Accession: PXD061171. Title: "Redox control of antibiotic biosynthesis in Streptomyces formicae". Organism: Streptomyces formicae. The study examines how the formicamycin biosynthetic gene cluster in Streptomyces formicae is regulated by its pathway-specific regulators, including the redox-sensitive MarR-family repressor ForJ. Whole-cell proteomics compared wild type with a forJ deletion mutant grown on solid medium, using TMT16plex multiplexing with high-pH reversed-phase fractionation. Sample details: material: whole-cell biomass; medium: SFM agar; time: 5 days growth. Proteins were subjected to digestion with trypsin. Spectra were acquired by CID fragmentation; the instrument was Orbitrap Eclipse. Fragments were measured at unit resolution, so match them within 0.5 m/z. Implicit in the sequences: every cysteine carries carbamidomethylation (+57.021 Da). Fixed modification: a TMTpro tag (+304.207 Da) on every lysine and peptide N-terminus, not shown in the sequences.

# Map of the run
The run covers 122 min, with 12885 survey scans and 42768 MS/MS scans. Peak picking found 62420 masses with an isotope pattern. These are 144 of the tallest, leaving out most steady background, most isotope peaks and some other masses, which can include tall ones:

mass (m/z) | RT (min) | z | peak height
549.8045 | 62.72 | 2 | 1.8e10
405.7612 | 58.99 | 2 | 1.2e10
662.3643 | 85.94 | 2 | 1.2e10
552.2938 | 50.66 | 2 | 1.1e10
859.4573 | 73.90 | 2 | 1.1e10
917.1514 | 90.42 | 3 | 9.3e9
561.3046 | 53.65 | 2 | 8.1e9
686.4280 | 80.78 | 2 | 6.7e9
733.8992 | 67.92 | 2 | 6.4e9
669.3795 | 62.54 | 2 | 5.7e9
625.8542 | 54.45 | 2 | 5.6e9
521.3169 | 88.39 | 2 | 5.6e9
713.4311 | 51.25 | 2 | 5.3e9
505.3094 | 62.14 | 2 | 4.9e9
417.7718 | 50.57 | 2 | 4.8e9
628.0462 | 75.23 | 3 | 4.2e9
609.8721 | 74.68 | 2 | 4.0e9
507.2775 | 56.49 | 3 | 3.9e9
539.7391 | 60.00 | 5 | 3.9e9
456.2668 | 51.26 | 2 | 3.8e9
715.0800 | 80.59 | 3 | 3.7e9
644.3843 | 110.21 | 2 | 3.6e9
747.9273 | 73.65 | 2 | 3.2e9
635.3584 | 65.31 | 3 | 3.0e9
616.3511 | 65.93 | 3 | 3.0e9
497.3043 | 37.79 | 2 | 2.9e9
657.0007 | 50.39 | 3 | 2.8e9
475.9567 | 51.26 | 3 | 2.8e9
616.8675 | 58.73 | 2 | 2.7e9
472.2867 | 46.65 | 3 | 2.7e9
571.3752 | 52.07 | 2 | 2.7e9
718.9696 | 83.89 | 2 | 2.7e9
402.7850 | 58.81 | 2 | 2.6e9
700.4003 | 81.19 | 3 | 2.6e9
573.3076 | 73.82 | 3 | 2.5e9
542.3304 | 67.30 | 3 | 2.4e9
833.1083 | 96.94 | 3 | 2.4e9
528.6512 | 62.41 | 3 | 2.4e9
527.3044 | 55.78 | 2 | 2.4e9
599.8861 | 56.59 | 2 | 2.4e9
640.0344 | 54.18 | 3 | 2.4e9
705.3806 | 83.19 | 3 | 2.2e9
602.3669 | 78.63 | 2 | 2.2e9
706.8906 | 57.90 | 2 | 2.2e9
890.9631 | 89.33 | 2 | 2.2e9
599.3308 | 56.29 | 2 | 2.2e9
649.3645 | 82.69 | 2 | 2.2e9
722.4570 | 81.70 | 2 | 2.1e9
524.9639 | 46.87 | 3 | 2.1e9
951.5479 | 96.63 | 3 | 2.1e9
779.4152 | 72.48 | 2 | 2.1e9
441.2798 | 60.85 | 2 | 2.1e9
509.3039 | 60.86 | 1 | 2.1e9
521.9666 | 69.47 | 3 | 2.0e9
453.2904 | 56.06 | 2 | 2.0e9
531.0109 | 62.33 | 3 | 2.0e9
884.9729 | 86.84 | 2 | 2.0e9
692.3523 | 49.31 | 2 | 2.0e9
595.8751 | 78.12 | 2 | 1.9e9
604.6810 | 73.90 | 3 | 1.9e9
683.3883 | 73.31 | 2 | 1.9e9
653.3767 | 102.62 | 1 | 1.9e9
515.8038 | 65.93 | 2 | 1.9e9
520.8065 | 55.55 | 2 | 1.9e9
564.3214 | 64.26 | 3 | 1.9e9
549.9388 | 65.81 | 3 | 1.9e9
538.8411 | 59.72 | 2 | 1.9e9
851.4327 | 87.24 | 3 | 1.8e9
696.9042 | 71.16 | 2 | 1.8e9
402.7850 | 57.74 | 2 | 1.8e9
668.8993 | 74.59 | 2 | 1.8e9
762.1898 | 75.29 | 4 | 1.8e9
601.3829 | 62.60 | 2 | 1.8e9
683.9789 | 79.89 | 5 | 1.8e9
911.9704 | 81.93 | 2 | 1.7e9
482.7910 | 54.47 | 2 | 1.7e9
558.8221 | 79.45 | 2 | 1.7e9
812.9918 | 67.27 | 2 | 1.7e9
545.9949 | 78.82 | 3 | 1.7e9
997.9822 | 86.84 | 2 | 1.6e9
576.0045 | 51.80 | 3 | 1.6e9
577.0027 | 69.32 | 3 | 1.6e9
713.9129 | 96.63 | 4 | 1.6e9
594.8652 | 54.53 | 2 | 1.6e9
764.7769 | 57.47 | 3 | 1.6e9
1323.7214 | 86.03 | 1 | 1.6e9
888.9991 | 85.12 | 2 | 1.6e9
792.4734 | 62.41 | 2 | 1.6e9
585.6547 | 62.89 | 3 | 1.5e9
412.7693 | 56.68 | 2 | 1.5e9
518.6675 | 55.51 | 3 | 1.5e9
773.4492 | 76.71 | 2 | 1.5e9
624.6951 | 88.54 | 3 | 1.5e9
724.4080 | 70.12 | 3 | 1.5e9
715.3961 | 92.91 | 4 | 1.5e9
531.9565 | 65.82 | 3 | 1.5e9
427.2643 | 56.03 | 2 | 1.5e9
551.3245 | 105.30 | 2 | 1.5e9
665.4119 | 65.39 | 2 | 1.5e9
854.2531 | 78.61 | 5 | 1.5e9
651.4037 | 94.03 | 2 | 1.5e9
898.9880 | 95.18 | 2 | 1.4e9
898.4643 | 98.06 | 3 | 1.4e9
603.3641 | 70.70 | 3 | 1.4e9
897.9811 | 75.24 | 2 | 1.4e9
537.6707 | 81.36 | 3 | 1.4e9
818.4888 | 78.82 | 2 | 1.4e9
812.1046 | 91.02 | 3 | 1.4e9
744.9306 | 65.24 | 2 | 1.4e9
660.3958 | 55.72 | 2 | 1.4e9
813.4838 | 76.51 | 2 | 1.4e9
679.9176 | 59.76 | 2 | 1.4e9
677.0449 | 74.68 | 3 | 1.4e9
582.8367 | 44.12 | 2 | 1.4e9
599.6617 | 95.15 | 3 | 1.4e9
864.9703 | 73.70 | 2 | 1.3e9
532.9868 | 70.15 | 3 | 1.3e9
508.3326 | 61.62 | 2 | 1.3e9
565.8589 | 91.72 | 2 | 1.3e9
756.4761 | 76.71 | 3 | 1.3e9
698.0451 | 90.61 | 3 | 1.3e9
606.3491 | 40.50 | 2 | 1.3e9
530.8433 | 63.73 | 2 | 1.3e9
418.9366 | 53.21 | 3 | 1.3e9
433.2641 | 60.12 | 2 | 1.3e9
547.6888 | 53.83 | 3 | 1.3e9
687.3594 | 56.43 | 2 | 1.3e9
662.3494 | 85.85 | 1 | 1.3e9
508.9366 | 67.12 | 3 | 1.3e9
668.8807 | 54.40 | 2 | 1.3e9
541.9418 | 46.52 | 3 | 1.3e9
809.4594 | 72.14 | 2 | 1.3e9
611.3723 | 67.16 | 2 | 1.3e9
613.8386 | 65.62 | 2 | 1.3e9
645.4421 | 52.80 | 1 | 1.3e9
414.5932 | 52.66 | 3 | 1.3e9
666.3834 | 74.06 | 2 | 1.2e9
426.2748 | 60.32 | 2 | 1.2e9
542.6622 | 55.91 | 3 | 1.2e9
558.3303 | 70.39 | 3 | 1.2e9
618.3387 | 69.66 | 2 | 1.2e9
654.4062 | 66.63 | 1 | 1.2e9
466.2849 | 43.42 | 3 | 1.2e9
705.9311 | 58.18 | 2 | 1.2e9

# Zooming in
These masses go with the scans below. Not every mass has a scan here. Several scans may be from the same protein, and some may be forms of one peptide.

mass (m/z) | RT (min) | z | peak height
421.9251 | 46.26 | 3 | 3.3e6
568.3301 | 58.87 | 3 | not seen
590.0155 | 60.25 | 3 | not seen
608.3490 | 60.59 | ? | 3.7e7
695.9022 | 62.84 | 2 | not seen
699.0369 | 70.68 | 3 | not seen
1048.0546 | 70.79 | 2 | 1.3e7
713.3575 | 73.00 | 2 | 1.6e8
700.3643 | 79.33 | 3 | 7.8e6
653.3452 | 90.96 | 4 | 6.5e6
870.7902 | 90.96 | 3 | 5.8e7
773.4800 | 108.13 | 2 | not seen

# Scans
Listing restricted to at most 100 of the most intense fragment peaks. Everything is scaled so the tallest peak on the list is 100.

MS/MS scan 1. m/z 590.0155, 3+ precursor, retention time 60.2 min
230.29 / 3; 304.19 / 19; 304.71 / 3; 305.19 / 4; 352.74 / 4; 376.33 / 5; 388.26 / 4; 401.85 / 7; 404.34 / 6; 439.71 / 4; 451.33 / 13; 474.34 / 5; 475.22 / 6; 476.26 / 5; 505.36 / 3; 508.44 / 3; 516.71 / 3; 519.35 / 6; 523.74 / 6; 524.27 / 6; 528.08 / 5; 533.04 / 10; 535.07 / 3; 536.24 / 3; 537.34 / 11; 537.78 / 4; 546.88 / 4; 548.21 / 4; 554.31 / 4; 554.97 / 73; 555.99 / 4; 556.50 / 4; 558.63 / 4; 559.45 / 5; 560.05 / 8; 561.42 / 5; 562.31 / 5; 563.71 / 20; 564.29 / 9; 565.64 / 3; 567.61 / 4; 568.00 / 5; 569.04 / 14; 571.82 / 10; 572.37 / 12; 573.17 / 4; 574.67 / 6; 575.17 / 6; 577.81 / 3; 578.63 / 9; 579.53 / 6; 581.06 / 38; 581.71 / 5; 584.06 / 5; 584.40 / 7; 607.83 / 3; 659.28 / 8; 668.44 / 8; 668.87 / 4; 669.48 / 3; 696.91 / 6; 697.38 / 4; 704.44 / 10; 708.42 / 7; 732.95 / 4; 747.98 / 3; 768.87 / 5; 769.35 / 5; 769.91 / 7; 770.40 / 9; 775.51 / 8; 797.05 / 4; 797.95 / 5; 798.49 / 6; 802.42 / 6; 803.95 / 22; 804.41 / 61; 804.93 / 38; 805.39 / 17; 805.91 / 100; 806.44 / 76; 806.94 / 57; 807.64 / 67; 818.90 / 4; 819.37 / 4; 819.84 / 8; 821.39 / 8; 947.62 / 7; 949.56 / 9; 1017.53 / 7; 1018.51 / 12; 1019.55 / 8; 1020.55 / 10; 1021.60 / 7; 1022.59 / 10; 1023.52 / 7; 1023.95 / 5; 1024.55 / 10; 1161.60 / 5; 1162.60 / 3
Assignment: AQGFLGAPDRK
Conf.: highly likely
From: Cytoplasmic protein (KY5_3171, A0A291Q921)
Peak labels:
m/z 304.19: y2++
m/z 376.33: b1+
m/z 451.33: y1+
m/z 561.42: b3+
m/z 572.37: b9-H2O++
m/z 581.06: b9++
m/z 704.44: y3-H2O+
m/z 708.42: b4+
m/z 821.39: b5+
m/z 947.62: y6+
m/z 949.56: b7+
m/z 1161.60: b9+
m/z 1162.60: b9+ isotope

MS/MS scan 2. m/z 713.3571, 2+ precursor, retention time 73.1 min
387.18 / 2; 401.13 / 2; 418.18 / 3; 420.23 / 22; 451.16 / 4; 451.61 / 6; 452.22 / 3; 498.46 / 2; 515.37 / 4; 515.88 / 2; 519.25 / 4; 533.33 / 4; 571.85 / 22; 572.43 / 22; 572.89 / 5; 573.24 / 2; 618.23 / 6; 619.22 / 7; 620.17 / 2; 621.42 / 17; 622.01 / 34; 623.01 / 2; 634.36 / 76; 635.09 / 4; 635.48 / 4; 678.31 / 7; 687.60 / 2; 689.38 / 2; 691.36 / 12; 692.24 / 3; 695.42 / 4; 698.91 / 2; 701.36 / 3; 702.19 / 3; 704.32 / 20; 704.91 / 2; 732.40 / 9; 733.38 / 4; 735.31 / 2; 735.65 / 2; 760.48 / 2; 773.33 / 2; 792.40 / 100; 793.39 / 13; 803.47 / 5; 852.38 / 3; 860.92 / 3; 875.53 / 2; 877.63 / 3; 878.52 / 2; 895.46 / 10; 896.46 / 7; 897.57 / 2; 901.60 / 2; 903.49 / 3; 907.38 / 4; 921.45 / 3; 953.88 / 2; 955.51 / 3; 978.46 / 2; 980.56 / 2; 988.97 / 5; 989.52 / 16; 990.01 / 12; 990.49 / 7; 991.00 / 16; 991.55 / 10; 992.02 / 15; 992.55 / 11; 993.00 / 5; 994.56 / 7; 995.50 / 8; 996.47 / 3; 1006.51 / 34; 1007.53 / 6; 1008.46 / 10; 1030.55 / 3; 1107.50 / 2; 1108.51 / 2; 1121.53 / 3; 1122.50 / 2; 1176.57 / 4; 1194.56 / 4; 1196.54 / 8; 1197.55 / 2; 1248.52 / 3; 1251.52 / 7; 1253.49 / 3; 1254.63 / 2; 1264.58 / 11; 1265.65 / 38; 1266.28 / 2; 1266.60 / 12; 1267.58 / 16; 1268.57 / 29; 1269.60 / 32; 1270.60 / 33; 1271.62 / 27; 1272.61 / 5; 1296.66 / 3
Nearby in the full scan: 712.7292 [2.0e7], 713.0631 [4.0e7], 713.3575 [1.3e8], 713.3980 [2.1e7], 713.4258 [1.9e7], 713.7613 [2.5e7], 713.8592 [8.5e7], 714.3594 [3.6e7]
Assignment: DVDTWSWGR
Conf.: almost certain
From: Penicillin amidase (KY5_3385c, A0A291QA90)
Peak labels:
m/z 418.18: y3+
m/z 420.23: b1+
m/z 519.25: b2+
m/z 634.36: b3+
m/z 691.36: y5+
m/z 692.24: y5+ isotope
m/z 704.32: precursor-H2O++
m/z 735.31: b4+
m/z 792.40: y6+
m/z 793.39: y6+ isotope
m/z 903.49: b5-H2O+
m/z 907.38: y7+
m/z 921.45: b5+
m/z 989.52: y8-NH3+
m/z 1006.51: y8+
m/z 1007.53: y8+ isotope
m/z 1008.46: b6+
m/z 1176.57: b7-H2O+
m/z 1194.56: b7+
m/z 1251.52: b8+

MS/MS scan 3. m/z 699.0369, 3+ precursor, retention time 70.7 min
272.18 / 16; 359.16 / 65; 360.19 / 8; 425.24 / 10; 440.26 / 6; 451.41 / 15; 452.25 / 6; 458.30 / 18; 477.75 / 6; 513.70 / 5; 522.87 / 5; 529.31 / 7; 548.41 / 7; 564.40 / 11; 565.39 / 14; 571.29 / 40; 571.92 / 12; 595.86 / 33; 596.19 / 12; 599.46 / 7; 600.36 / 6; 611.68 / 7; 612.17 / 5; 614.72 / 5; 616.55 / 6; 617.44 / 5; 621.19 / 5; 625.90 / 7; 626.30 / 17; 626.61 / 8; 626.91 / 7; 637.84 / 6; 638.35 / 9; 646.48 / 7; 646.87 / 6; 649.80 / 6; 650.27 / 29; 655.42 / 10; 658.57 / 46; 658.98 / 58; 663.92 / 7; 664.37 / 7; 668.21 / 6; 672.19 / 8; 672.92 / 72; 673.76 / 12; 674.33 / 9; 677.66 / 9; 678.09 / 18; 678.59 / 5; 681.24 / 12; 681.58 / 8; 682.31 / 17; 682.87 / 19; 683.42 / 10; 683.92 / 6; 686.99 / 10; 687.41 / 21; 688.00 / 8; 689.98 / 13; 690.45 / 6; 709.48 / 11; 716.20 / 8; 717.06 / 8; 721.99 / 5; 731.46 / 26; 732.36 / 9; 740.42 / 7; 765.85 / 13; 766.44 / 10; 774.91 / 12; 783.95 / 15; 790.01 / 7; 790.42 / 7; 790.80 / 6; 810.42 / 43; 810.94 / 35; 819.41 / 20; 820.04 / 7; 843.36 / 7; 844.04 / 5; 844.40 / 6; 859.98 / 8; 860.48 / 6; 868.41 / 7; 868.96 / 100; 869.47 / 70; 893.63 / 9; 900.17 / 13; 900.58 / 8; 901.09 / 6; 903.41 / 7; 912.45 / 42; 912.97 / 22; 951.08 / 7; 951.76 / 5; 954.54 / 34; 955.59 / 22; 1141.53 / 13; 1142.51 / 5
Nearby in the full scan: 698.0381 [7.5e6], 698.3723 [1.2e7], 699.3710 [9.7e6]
Assignment: ALGYTGSPEALDSAVSPR
Conf.: almost certain
From: DNA integrity scanning protein DisA (disA, A0A291QDF0)
Peak labels:
m/z 272.18: y2+
m/z 359.16: y3+
m/z 360.19: y3+ isotope
m/z 440.26: y4-H2O+
m/z 458.30: y4+ or y9++
m/z 522.87: y10++
m/z 529.31: y5+
m/z 571.29: y11++
m/z 626.30: b10++
m/z 682.87: b11++
m/z 709.48: b4+
m/z 731.46: y7+
m/z 732.36: y7+ isotope
m/z 740.42: b12++
m/z 783.95: b13++
m/z 810.42: b5+
m/z 819.41: b14++
m/z 868.96: b15++
m/z 912.45: b16++
m/z 954.54: b7+
m/z 955.59: b7+ isotope
m/z 1141.53: y11+
m/z 1142.51: y11+ isotope

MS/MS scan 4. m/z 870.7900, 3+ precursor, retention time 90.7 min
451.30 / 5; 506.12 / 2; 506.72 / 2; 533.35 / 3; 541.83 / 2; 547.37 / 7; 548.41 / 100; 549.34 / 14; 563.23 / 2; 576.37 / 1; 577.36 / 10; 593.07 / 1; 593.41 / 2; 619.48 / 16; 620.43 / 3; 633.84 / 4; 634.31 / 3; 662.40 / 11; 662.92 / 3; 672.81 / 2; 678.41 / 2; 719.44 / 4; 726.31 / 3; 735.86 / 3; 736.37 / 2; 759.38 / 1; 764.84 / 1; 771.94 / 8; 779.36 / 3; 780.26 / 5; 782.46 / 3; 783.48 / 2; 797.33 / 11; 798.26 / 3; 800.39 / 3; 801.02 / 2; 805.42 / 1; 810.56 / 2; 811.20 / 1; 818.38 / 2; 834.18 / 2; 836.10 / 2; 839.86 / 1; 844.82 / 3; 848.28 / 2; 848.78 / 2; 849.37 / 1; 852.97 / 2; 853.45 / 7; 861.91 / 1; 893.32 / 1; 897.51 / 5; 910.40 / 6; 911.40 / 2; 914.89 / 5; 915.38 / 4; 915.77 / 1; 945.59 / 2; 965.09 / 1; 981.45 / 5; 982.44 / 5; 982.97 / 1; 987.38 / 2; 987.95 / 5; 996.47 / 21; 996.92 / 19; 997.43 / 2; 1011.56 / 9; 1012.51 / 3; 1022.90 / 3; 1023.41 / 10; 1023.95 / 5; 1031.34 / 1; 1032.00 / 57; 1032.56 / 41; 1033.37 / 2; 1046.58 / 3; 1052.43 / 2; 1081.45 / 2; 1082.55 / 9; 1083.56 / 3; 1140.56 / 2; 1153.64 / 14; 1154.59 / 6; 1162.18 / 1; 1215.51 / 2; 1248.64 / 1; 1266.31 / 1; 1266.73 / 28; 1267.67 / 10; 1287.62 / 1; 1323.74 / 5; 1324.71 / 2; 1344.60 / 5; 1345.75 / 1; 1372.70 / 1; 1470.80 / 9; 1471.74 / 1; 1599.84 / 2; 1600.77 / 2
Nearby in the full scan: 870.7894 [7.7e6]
Assignment: DISVEYAALGFENDYAPK
Conf.: almost certain
From: Penicillin amidase (KY5_3385c, A0A291QA90)
Peak labels:
m/z 451.30: y1+
m/z 533.35: b2+
m/z 548.41: y2+
m/z 549.34: y2+ isotope
m/z 577.36: b8++
m/z 619.48: y3+
m/z 620.43: b3+
m/z 633.84: b9++
m/z 662.40: b10++
m/z 719.44: b4+
m/z 735.86: b11++
m/z 782.46: y4+
m/z 783.48: y4+ isotope
m/z 897.51: y5+
m/z 914.89: b14++
m/z 996.92: b15++
m/z 1011.56: y6+ or b6+
m/z 1023.41: b16-H2O++ or b16-NH3++
m/z 1032.00: b16++
m/z 1082.55: b7+
m/z 1083.56: b7+ isotope
m/z 1140.56: y7+
m/z 1153.64: b8+
m/z 1154.59: b8+ isotope
m/z 1266.73: b9+
m/z 1267.67: b9+ isotope
m/z 1323.74: b10+
m/z 1324.71: b10+ isotope
m/z 1344.60: y9+
m/z 1345.75: y9+ isotope
m/z 1470.80: b11+
m/z 1471.74: b11+ isotope

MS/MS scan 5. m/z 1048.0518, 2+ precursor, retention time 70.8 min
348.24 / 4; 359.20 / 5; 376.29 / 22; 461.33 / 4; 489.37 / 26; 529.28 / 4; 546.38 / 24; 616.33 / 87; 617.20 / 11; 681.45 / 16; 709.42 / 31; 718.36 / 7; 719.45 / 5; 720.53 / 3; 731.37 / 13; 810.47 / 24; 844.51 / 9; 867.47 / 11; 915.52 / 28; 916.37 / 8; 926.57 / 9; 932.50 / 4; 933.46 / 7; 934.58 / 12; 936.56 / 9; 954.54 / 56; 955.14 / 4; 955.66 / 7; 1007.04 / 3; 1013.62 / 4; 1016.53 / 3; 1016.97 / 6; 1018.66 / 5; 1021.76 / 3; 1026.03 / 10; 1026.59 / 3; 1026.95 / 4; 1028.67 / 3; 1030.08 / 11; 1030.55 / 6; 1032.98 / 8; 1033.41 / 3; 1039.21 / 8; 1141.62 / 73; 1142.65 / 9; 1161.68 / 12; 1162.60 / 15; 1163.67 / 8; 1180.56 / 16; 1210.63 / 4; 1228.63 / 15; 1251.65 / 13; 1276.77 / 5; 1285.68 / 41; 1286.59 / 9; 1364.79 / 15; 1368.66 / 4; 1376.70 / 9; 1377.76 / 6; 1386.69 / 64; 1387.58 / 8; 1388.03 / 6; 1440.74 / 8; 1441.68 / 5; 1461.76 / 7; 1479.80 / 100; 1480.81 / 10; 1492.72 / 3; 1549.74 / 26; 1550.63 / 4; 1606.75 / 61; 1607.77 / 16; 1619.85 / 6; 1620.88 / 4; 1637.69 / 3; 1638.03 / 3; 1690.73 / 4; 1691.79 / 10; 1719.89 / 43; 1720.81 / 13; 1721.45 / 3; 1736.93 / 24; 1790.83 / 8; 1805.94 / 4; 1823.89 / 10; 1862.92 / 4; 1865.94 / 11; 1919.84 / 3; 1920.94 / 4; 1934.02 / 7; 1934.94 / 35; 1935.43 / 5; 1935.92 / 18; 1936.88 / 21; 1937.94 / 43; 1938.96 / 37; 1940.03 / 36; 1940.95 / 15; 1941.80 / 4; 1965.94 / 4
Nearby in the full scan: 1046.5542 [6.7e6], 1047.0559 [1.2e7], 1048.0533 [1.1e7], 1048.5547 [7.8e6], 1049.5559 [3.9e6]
Same neutral mass as scan 3, at another charge and at about the same time. Shared peaks include scan 3's b4+, b5+, b7+, y3+, y5+, y7+ and y11+.
Assignment: ALGYTGSPEALDSAVSPR
Conf.: almost certain
From: DNA integrity scanning protein DisA (disA, A0A291QDF0)
Peak labels:
m/z 348.24: a1+
m/z 359.20: y3+
m/z 376.29: b1+
m/z 461.33: a2+
m/z 489.37: b2+
m/z 529.28: y5+
m/z 546.38: b3+
m/z 616.33: y6+
m/z 617.20: y6+ isotope
m/z 681.45: a4+
m/z 709.42: b4+
m/z 731.37: y7+
m/z 810.47: b5+
m/z 844.51: y8+
m/z 867.47: b6+
m/z 915.52: y9+
m/z 916.37: y9+ isotope
m/z 926.57: a7+
m/z 936.56: b7-H2O+
m/z 954.54: b7+
m/z 1026.59: y10-H2O+
m/z 1039.21: precursor-H2O++
m/z 1141.62: y11+
m/z 1142.65: y11+ isotope
m/z 1162.60: b9-H2O+
m/z 1163.67: b9-H2O+ isotope
m/z 1180.56: b9+
m/z 1210.63: y12-H2O+
m/z 1228.63: y12+
m/z 1251.65: b10+
m/z 1285.68: y13+
m/z 1286.59: y13+ isotope
m/z 1364.79: b11+
m/z 1368.66: y14-H2O+
m/z 1386.69: y14+
m/z 1387.58: y14+ isotope
m/z 1461.76: b12-H2O+
m/z 1479.80: b12+
m/z 1480.81: b12+ isotope
m/z 1549.74: y15+
m/z 1550.63: y15+ isotope
m/z 1606.75: y16+
m/z 1607.77: y16+ isotope
m/z 1619.85: b14-H2O+
m/z 1719.89: y17+
m/z 1720.81: y17+ isotope
m/z 1736.93: b15+
m/z 1805.94: b16-H2O+
m/z 1823.89: b16+
m/z 1920.94: b17+

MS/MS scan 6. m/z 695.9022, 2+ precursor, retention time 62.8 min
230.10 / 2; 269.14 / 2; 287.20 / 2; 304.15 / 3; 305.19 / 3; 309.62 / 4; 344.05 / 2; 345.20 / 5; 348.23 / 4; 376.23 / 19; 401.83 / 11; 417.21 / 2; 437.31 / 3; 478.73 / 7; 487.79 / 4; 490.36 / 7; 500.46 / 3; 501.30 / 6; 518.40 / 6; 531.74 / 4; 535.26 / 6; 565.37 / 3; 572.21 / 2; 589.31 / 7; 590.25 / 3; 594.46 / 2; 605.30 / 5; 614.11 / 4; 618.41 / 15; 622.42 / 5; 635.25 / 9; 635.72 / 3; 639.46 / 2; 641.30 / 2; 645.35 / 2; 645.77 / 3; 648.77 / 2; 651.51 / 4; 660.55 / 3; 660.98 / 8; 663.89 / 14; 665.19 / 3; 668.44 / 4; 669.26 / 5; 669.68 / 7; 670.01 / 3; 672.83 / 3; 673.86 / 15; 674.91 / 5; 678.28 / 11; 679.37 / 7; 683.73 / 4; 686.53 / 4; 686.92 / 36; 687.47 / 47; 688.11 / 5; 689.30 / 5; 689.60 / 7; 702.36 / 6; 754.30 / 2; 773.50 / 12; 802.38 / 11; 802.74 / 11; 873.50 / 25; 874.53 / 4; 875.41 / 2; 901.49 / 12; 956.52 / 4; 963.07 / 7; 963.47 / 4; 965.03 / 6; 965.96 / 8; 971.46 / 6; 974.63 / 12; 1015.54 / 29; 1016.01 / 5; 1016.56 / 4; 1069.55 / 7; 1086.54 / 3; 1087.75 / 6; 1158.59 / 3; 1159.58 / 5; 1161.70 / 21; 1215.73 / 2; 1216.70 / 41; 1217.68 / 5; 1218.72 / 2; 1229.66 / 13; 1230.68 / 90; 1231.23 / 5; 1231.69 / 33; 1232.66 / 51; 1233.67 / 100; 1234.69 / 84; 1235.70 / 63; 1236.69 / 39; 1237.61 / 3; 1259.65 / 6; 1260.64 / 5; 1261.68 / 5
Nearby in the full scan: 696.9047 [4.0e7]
Assignment: ANQALATLER
Conf.: almost certain
From: DNA integrity scanning protein DisA (disA, A0A291QDF0)
Peak labels:
m/z 304.15: y2+
m/z 348.23: a1+
m/z 376.23: b1+
m/z 417.21: y3+
m/z 490.36: b2+
m/z 501.30: y4-NH3+
m/z 518.40: y4+
m/z 589.31: y5+
m/z 590.25: y5+ isotope
m/z 618.41: b3+
m/z 686.92: precursor-H2O++
m/z 702.36: y6+
m/z 773.50: y7+
m/z 802.38: b5+
m/z 873.50: b6+
m/z 874.53: b6+ isotope
m/z 901.49: y8+
m/z 956.52: b7-H2O+
m/z 974.63: b7+
m/z 1015.54: y9+
m/z 1069.55: b8-H2O+
m/z 1087.75: b8+
m/z 1216.70: b9+
m/z 1217.68: b9+ isotope

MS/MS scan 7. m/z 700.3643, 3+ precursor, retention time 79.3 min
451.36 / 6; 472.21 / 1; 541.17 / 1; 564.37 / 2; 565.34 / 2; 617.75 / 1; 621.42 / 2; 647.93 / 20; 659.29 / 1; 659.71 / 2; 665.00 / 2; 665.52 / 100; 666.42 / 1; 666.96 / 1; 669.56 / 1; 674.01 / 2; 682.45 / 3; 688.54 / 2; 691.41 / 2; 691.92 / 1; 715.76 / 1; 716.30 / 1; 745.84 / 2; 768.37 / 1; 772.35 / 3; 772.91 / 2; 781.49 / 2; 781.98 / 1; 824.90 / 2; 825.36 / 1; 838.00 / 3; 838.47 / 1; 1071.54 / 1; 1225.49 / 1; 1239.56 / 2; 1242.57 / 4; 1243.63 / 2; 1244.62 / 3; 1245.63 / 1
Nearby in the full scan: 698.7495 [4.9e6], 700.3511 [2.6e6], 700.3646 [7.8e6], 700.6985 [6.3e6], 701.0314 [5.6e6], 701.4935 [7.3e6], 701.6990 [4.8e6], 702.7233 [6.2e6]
Assignment: no peptide assigned

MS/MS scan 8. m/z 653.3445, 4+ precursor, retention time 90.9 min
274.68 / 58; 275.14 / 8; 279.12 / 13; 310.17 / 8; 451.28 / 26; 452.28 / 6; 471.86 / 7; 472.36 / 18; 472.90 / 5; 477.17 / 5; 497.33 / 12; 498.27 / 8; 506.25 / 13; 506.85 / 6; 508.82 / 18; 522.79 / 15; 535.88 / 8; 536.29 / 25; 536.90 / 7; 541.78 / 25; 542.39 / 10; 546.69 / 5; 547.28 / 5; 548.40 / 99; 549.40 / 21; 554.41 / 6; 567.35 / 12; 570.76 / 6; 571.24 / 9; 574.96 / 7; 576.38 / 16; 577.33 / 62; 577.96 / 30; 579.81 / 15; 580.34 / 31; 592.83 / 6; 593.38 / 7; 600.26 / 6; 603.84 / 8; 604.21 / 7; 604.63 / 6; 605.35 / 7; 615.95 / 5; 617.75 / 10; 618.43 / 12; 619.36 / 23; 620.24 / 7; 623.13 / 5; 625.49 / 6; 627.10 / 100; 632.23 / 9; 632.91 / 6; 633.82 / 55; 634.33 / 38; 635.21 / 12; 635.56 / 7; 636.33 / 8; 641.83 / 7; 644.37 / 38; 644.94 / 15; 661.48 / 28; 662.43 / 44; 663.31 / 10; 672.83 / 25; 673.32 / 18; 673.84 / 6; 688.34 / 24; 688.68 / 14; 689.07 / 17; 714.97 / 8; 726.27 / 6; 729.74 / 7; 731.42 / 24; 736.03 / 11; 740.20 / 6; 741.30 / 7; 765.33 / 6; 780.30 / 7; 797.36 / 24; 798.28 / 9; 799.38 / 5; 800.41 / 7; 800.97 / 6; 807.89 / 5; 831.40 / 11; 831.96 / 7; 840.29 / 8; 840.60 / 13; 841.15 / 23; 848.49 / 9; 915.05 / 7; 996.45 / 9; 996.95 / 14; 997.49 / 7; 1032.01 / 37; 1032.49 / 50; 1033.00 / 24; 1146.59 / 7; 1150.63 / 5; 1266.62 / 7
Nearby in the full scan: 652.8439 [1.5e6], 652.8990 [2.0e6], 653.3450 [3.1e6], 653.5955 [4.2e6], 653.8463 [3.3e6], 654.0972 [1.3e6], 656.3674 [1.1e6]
The same neutral mass as scan 4, at another charge and at about the same time. Shared peaks include that scan's b10++, b11++, b14++, b15++, b16++, y1+, y2+ and y3+.
Assignment: DISVEYAALGFENDYAPK
Conf.: almost certain
From: Penicillin amidase (KY5_3385c, A0A291QA90)
Peak labels:
m/z 274.68: y2++
m/z 310.17: y3++
m/z 451.28: y1+
m/z 452.28: y1+ isotope
m/z 506.25: y6++ or b6++
m/z 548.40: y2+
m/z 549.40: y2+ isotope
m/z 577.33: b8++
m/z 619.36: y3+
m/z 633.82: b9++
m/z 644.37: y8++
m/z 662.43: b10++
m/z 672.83: y9++
m/z 736.03: b11++
m/z 848.49: b5+
m/z 915.05: b14++
m/z 996.95: b15++
m/z 1032.49: b16++
m/z 1266.62: b9+

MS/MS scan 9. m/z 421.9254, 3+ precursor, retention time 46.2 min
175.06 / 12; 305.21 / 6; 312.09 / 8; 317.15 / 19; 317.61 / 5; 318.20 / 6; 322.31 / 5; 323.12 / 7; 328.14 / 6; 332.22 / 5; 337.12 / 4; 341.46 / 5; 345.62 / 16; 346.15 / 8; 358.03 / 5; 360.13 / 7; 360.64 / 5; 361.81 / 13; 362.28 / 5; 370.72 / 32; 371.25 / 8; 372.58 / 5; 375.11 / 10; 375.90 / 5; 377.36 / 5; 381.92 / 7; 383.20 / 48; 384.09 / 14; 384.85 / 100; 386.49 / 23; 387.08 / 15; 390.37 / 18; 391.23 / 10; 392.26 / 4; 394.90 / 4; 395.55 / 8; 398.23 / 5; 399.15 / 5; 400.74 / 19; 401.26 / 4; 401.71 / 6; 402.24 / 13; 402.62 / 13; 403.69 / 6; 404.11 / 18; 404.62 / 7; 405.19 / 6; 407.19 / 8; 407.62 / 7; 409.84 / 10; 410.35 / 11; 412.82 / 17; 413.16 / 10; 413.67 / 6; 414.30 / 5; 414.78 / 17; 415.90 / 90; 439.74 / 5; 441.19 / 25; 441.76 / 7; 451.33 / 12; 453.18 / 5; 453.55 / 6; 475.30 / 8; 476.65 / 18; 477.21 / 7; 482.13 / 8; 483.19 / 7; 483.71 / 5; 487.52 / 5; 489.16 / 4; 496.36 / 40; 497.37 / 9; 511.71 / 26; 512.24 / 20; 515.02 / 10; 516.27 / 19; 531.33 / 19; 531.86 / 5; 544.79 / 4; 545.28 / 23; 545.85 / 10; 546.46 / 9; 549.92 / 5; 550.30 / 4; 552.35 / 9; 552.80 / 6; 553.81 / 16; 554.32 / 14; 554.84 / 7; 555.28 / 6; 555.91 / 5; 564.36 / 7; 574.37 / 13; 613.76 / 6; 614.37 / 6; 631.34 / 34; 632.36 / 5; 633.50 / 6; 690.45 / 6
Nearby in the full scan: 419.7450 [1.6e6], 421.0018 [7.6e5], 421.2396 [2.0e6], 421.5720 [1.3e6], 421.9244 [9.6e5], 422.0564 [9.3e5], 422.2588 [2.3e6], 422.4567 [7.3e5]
Assignment: LGVGHLAHR
Conf.: almost certain
From: Molybdate ABC transporter permease subunit (modB, A0ABY3WZ84)
Peak labels:
m/z 175.06: y1+
m/z 312.09: y2+
m/z 317.15: y5++
m/z 345.62: y6++
m/z 383.20: y3+
m/z 384.09: y3+ isotope
m/z 384.85: b5++
m/z 390.37: a1+
m/z 395.55: y7++
m/z 415.90: precursor-H2O+++
m/z 441.19: b6++
m/z 475.30: b2+
m/z 496.36: y4+
m/z 497.37: y4+ isotope
m/z 545.28: b8++
m/z 574.37: b3+
m/z 631.34: b4+
m/z 632.36: b4+ isotope
m/z 690.45: y6+

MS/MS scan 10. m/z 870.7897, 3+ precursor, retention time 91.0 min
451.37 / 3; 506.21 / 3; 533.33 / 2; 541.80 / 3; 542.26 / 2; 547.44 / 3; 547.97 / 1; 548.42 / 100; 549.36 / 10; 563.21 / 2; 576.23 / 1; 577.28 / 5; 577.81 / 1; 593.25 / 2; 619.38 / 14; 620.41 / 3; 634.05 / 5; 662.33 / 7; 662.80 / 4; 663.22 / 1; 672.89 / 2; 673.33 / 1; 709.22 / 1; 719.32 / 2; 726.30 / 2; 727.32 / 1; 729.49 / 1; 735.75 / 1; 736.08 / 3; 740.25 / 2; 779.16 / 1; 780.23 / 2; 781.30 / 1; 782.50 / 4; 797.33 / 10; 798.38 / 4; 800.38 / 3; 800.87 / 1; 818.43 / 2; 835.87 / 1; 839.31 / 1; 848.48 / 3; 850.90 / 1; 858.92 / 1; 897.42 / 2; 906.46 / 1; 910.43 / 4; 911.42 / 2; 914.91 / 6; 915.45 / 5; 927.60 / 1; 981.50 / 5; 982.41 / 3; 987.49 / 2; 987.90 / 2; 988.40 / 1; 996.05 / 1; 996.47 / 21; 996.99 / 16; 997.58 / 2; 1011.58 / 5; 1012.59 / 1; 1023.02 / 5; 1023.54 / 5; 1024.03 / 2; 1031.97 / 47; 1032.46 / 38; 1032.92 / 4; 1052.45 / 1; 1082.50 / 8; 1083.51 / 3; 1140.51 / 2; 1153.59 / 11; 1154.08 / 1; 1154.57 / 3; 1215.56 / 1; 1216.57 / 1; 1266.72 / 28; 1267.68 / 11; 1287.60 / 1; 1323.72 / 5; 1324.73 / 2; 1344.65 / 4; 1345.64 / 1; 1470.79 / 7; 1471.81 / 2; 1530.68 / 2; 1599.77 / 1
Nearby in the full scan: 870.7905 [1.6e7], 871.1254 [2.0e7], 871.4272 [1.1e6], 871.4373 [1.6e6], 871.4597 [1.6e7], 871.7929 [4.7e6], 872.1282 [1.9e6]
Same precursor as scan 4 and at about the same time. Recurring here: scan 4's b14++, b16++, y1+, y2+, y3+, y4+, y7+ and y9+.
Assignment: DISVEYAALGFENDYAPK
Conf.: almost certain
From: Penicillin amidase (KY5_3385c, A0A291QA90)
Peak labels:
m/z 451.37: y1+
m/z 533.33: b2+
m/z 548.42: y2+
m/z 549.36: y2+ isotope
m/z 619.38: y3+
m/z 620.41: b3+
m/z 634.05: b9++
m/z 662.33: b10++
m/z 672.89: y9++
m/z 719.32: b4+
m/z 736.08: b11++
m/z 782.50: y4+
m/z 848.48: b5+
m/z 914.91: b14++
m/z 996.47: b15++ or y15++
m/z 1023.02: b16-H2O++
m/z 1031.97: b16++
m/z 1082.50: b7+
m/z 1083.51: b7+ isotope
m/z 1140.51: y7+
m/z 1153.59: b8+
m/z 1266.72: b9+
m/z 1267.68: b9+ isotope
m/z 1323.72: b10+
m/z 1324.73: b10+ isotope
m/z 1344.65: y9+
m/z 1345.64: y9+ isotope
m/z 1470.79: b11+
m/z 1471.81: b11+ isotope

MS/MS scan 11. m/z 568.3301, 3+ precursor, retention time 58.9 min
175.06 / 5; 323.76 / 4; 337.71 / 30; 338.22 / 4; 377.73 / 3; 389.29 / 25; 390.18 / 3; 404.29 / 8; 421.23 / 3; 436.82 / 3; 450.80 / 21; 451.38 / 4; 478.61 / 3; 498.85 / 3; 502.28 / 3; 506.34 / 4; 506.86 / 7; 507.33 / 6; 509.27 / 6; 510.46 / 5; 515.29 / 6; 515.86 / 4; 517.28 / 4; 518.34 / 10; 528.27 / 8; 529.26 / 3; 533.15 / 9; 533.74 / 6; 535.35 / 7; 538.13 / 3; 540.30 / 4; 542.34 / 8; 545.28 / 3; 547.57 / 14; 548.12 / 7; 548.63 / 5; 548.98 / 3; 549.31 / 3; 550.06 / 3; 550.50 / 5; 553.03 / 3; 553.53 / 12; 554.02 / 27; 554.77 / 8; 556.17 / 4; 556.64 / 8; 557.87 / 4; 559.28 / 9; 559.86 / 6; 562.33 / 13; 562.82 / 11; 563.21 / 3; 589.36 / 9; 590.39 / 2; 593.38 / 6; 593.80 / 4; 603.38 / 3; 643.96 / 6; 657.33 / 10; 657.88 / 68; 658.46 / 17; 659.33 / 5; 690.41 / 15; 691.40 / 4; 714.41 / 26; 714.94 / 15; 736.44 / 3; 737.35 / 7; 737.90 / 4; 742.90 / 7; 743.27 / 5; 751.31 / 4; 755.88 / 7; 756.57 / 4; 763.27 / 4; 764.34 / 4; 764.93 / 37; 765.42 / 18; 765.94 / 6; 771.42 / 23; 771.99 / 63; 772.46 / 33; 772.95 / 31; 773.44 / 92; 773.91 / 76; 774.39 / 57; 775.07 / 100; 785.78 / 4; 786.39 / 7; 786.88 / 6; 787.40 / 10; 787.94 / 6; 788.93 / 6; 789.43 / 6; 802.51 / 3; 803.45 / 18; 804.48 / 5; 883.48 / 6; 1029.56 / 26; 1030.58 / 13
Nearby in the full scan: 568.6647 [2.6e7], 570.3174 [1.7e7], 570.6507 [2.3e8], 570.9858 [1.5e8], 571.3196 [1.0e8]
Assignment: VNRPELTAELTR
Conf.: almost certain
From: Cytoplasmic protein (KY5_3171, A0A291Q921)
Peak labels:
m/z 175.06: y1+
m/z 337.71: b3++
m/z 389.29: y3+
m/z 390.18: y3+ isotope
m/z 404.29: b1+
m/z 450.80: b5++
m/z 515.29: y9++
m/z 518.34: y4+ or b2+
m/z 562.33: precursor-H2O+++
m/z 589.36: y5+
m/z 590.39: y5+ isotope
m/z 657.88: b9++
m/z 690.41: y6+
m/z 691.40: y6+ isotope
m/z 714.41: b10++
m/z 764.93: b11++
m/z 771.42: b4+
m/z 803.45: y7+
m/z 804.48: y7+ isotope
m/z 883.48: b5-NH3+
m/z 1029.56: y9+
m/z 1030.58: y9+ isotope

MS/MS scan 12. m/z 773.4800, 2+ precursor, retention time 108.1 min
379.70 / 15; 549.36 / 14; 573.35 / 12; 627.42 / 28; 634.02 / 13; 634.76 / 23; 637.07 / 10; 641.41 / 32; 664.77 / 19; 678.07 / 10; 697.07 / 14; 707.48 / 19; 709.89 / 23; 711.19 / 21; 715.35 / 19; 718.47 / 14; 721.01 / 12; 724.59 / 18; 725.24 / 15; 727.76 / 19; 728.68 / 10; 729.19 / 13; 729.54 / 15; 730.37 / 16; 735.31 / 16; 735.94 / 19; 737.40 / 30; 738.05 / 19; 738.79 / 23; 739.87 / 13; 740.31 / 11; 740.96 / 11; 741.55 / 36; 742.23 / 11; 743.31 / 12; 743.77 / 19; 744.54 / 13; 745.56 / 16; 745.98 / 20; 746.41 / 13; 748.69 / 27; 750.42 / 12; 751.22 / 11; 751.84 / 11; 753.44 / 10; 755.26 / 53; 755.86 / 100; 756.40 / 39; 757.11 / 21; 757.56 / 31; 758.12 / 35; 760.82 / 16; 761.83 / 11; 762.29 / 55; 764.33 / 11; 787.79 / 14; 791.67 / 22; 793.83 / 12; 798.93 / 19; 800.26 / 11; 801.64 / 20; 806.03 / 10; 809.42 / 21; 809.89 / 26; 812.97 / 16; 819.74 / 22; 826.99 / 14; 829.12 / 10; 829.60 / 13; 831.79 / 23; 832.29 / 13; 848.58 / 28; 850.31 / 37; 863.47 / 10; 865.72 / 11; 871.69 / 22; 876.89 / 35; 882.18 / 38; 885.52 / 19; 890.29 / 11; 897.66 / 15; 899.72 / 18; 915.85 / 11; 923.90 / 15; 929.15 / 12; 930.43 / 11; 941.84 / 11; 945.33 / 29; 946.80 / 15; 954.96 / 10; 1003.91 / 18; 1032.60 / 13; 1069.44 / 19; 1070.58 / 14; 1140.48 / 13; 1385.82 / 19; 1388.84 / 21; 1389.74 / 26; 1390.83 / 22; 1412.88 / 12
Assignment: none found

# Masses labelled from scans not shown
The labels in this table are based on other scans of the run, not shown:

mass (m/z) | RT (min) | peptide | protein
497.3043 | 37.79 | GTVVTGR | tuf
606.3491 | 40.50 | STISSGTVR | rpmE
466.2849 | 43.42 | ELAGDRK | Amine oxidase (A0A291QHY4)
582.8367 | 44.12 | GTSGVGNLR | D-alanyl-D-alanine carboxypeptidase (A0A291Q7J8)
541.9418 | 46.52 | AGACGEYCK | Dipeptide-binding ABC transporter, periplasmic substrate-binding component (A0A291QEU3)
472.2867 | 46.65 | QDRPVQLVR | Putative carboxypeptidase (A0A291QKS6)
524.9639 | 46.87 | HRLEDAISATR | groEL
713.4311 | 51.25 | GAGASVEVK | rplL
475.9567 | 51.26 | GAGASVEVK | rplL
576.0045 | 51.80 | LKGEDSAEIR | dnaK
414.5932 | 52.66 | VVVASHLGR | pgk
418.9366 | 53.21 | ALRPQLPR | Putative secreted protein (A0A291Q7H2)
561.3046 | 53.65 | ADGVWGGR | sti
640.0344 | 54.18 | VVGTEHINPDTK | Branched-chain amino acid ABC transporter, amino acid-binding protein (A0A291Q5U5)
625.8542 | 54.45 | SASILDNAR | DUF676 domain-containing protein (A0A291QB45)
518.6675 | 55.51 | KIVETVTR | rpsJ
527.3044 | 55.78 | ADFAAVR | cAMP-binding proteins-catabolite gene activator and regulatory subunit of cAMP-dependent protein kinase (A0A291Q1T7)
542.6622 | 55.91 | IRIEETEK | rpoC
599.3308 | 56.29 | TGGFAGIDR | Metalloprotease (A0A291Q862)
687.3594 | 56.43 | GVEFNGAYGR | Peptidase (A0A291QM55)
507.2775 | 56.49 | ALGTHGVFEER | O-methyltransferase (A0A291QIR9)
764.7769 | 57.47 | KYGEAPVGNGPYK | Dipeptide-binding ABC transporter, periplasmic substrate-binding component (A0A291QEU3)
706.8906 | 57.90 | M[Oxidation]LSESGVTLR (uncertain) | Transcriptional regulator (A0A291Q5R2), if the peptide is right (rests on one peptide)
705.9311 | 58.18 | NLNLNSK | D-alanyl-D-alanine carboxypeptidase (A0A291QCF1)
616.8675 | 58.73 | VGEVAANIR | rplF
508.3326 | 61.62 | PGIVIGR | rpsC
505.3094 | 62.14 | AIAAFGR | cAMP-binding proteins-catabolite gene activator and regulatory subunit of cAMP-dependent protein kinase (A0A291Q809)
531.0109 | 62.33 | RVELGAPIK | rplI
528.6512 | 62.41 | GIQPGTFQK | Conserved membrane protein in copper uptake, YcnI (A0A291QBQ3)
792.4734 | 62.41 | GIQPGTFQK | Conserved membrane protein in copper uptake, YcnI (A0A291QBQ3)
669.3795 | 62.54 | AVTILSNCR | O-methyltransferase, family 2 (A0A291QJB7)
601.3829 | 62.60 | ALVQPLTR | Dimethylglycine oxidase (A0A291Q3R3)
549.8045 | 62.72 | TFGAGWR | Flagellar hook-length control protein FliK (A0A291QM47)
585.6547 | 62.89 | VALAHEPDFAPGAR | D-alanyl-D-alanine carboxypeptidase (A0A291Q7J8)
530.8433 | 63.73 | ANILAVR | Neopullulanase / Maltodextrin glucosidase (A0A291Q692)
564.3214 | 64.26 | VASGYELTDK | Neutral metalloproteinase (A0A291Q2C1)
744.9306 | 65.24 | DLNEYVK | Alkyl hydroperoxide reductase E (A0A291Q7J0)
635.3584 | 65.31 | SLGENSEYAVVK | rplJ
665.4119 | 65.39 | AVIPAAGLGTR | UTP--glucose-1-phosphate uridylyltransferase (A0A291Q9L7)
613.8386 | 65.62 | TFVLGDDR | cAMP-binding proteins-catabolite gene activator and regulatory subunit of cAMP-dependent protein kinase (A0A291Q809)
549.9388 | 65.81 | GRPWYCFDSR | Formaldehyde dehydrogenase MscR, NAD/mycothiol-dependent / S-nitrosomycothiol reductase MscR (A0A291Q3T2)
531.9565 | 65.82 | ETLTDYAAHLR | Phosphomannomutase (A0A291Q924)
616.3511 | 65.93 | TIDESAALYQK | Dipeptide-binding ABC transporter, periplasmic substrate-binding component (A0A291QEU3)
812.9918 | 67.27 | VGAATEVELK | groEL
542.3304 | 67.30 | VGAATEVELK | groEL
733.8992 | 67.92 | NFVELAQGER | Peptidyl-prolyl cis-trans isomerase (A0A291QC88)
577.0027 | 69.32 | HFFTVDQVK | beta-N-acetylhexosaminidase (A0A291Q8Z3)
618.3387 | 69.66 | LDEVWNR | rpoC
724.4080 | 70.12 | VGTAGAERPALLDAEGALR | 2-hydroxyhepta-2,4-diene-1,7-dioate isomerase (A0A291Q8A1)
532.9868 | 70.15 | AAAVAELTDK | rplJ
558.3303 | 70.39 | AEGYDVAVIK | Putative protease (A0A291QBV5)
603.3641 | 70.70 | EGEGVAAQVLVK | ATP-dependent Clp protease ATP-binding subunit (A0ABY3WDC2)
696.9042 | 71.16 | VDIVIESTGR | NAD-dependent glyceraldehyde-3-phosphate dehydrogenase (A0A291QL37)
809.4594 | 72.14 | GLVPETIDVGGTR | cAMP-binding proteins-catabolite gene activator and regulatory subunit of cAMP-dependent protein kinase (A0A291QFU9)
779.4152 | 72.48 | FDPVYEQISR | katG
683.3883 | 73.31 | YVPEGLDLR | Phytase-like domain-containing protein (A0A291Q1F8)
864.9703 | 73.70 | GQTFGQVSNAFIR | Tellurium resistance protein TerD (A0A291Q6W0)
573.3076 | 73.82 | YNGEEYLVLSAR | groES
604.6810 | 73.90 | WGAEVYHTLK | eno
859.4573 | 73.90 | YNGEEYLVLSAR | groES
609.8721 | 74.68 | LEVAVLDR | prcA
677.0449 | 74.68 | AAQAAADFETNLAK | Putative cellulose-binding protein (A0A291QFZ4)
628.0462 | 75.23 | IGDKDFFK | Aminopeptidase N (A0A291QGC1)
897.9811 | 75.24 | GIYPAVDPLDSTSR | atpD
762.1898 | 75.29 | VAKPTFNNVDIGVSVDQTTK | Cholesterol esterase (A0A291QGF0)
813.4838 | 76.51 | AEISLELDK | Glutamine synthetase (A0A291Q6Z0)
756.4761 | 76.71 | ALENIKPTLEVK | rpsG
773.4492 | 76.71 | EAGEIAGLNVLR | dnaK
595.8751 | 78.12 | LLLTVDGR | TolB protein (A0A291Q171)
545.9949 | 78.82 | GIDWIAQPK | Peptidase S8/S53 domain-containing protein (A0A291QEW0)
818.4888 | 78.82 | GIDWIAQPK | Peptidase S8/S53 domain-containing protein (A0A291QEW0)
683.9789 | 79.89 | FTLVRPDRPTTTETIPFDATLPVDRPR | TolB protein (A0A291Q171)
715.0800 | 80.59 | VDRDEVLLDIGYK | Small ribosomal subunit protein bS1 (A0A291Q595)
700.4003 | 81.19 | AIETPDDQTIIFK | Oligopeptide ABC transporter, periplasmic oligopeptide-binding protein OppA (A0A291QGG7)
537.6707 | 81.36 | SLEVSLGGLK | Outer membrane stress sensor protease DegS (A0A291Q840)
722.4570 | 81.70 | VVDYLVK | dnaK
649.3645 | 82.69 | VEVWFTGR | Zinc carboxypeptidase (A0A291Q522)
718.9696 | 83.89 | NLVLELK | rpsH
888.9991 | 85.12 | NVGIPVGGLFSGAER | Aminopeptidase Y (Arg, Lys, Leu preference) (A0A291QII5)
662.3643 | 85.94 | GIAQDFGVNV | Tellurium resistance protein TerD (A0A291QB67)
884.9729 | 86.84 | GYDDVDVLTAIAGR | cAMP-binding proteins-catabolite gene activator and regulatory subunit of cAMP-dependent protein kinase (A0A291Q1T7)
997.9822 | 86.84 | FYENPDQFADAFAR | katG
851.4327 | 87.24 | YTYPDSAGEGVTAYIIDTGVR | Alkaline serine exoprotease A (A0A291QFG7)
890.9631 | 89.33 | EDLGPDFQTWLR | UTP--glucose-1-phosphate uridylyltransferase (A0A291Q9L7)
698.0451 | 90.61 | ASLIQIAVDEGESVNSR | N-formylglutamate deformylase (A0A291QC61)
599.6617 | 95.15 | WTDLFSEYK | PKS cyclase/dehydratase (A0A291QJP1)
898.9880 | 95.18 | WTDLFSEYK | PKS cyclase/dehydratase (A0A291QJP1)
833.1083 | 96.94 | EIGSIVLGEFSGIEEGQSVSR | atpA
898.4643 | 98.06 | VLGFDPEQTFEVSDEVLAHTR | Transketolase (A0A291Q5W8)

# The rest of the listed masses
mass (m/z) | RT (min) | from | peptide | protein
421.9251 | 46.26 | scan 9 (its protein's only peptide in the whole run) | LGVGHLAHR | modB (rests on one peptide)
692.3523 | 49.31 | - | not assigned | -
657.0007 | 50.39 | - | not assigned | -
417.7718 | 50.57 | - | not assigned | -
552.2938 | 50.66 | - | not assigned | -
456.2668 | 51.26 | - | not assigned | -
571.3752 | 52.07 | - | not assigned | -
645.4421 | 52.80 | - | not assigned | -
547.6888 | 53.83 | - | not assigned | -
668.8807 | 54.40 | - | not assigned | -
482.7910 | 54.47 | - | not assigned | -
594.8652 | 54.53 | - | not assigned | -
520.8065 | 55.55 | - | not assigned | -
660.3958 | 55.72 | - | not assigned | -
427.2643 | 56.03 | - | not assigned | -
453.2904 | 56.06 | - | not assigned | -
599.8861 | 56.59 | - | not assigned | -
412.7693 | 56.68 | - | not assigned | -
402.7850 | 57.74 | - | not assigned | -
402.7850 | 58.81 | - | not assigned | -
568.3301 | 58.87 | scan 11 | VNRPELTAELTR | Cytoplasmic protein (A0A291Q921)
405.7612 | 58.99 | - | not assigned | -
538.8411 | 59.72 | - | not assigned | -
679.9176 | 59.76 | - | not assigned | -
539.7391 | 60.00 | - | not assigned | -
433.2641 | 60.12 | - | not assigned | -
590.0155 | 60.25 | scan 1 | AQGFLGAPDRK | Cytoplasmic protein (A0A291Q921)
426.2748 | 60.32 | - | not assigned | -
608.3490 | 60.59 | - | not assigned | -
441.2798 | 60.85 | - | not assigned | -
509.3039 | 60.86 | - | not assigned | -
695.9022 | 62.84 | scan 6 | ANQALATLER | disA
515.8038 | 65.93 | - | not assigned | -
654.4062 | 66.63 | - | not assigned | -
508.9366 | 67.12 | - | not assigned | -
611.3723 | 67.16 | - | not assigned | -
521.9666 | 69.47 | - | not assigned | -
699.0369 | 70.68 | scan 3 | ALGYTGSPEALDSAVSPR | disA
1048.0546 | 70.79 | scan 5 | ALGYTGSPEALDSAVSPR | disA
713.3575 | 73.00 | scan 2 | DVDTWSWGR | Penicillin amidase (A0A291QA90)
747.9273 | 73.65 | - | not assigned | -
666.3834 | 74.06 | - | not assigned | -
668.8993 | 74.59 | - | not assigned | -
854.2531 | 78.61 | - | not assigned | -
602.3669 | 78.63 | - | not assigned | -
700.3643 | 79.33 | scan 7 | not assigned | -
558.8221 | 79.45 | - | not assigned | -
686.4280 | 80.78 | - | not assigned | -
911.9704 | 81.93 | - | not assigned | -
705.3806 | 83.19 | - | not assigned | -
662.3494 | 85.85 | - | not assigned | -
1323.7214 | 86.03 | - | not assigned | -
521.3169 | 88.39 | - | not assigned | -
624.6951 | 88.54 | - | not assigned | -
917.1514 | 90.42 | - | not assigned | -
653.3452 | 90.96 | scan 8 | DISVEYAALGFENDYAPK | Penicillin amidase (A0A291QA90)
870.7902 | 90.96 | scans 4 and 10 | DISVEYAALGFENDYAPK | Penicillin amidase (A0A291QA90)
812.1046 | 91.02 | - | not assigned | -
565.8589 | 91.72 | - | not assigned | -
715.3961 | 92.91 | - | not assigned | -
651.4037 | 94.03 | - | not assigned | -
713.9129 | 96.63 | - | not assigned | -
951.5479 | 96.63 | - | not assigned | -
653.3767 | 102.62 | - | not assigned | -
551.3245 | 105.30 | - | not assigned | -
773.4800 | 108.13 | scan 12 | not assigned | -
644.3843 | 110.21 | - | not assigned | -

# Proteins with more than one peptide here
- Scans 1 and 11: 2 peptides of Cytoplasmic protein (KY5_3171, A0A291Q921). These scans cover residues 23-33 and 381-392 of its 395 residues.
- Scans 2, 4, 8 and 10: 2 peptides of Penicillin amidase (KY5_3385c, A0A291QA90). These scans cover residues 172-189 and 788-796 of its 915 residues.
- Scans 3, 5 and 6: 2 peptides of DNA integrity scanning protein DisA (disA, A0A291QDF0). These scans cover residues 165-174 and 289-306 of its 374 residues.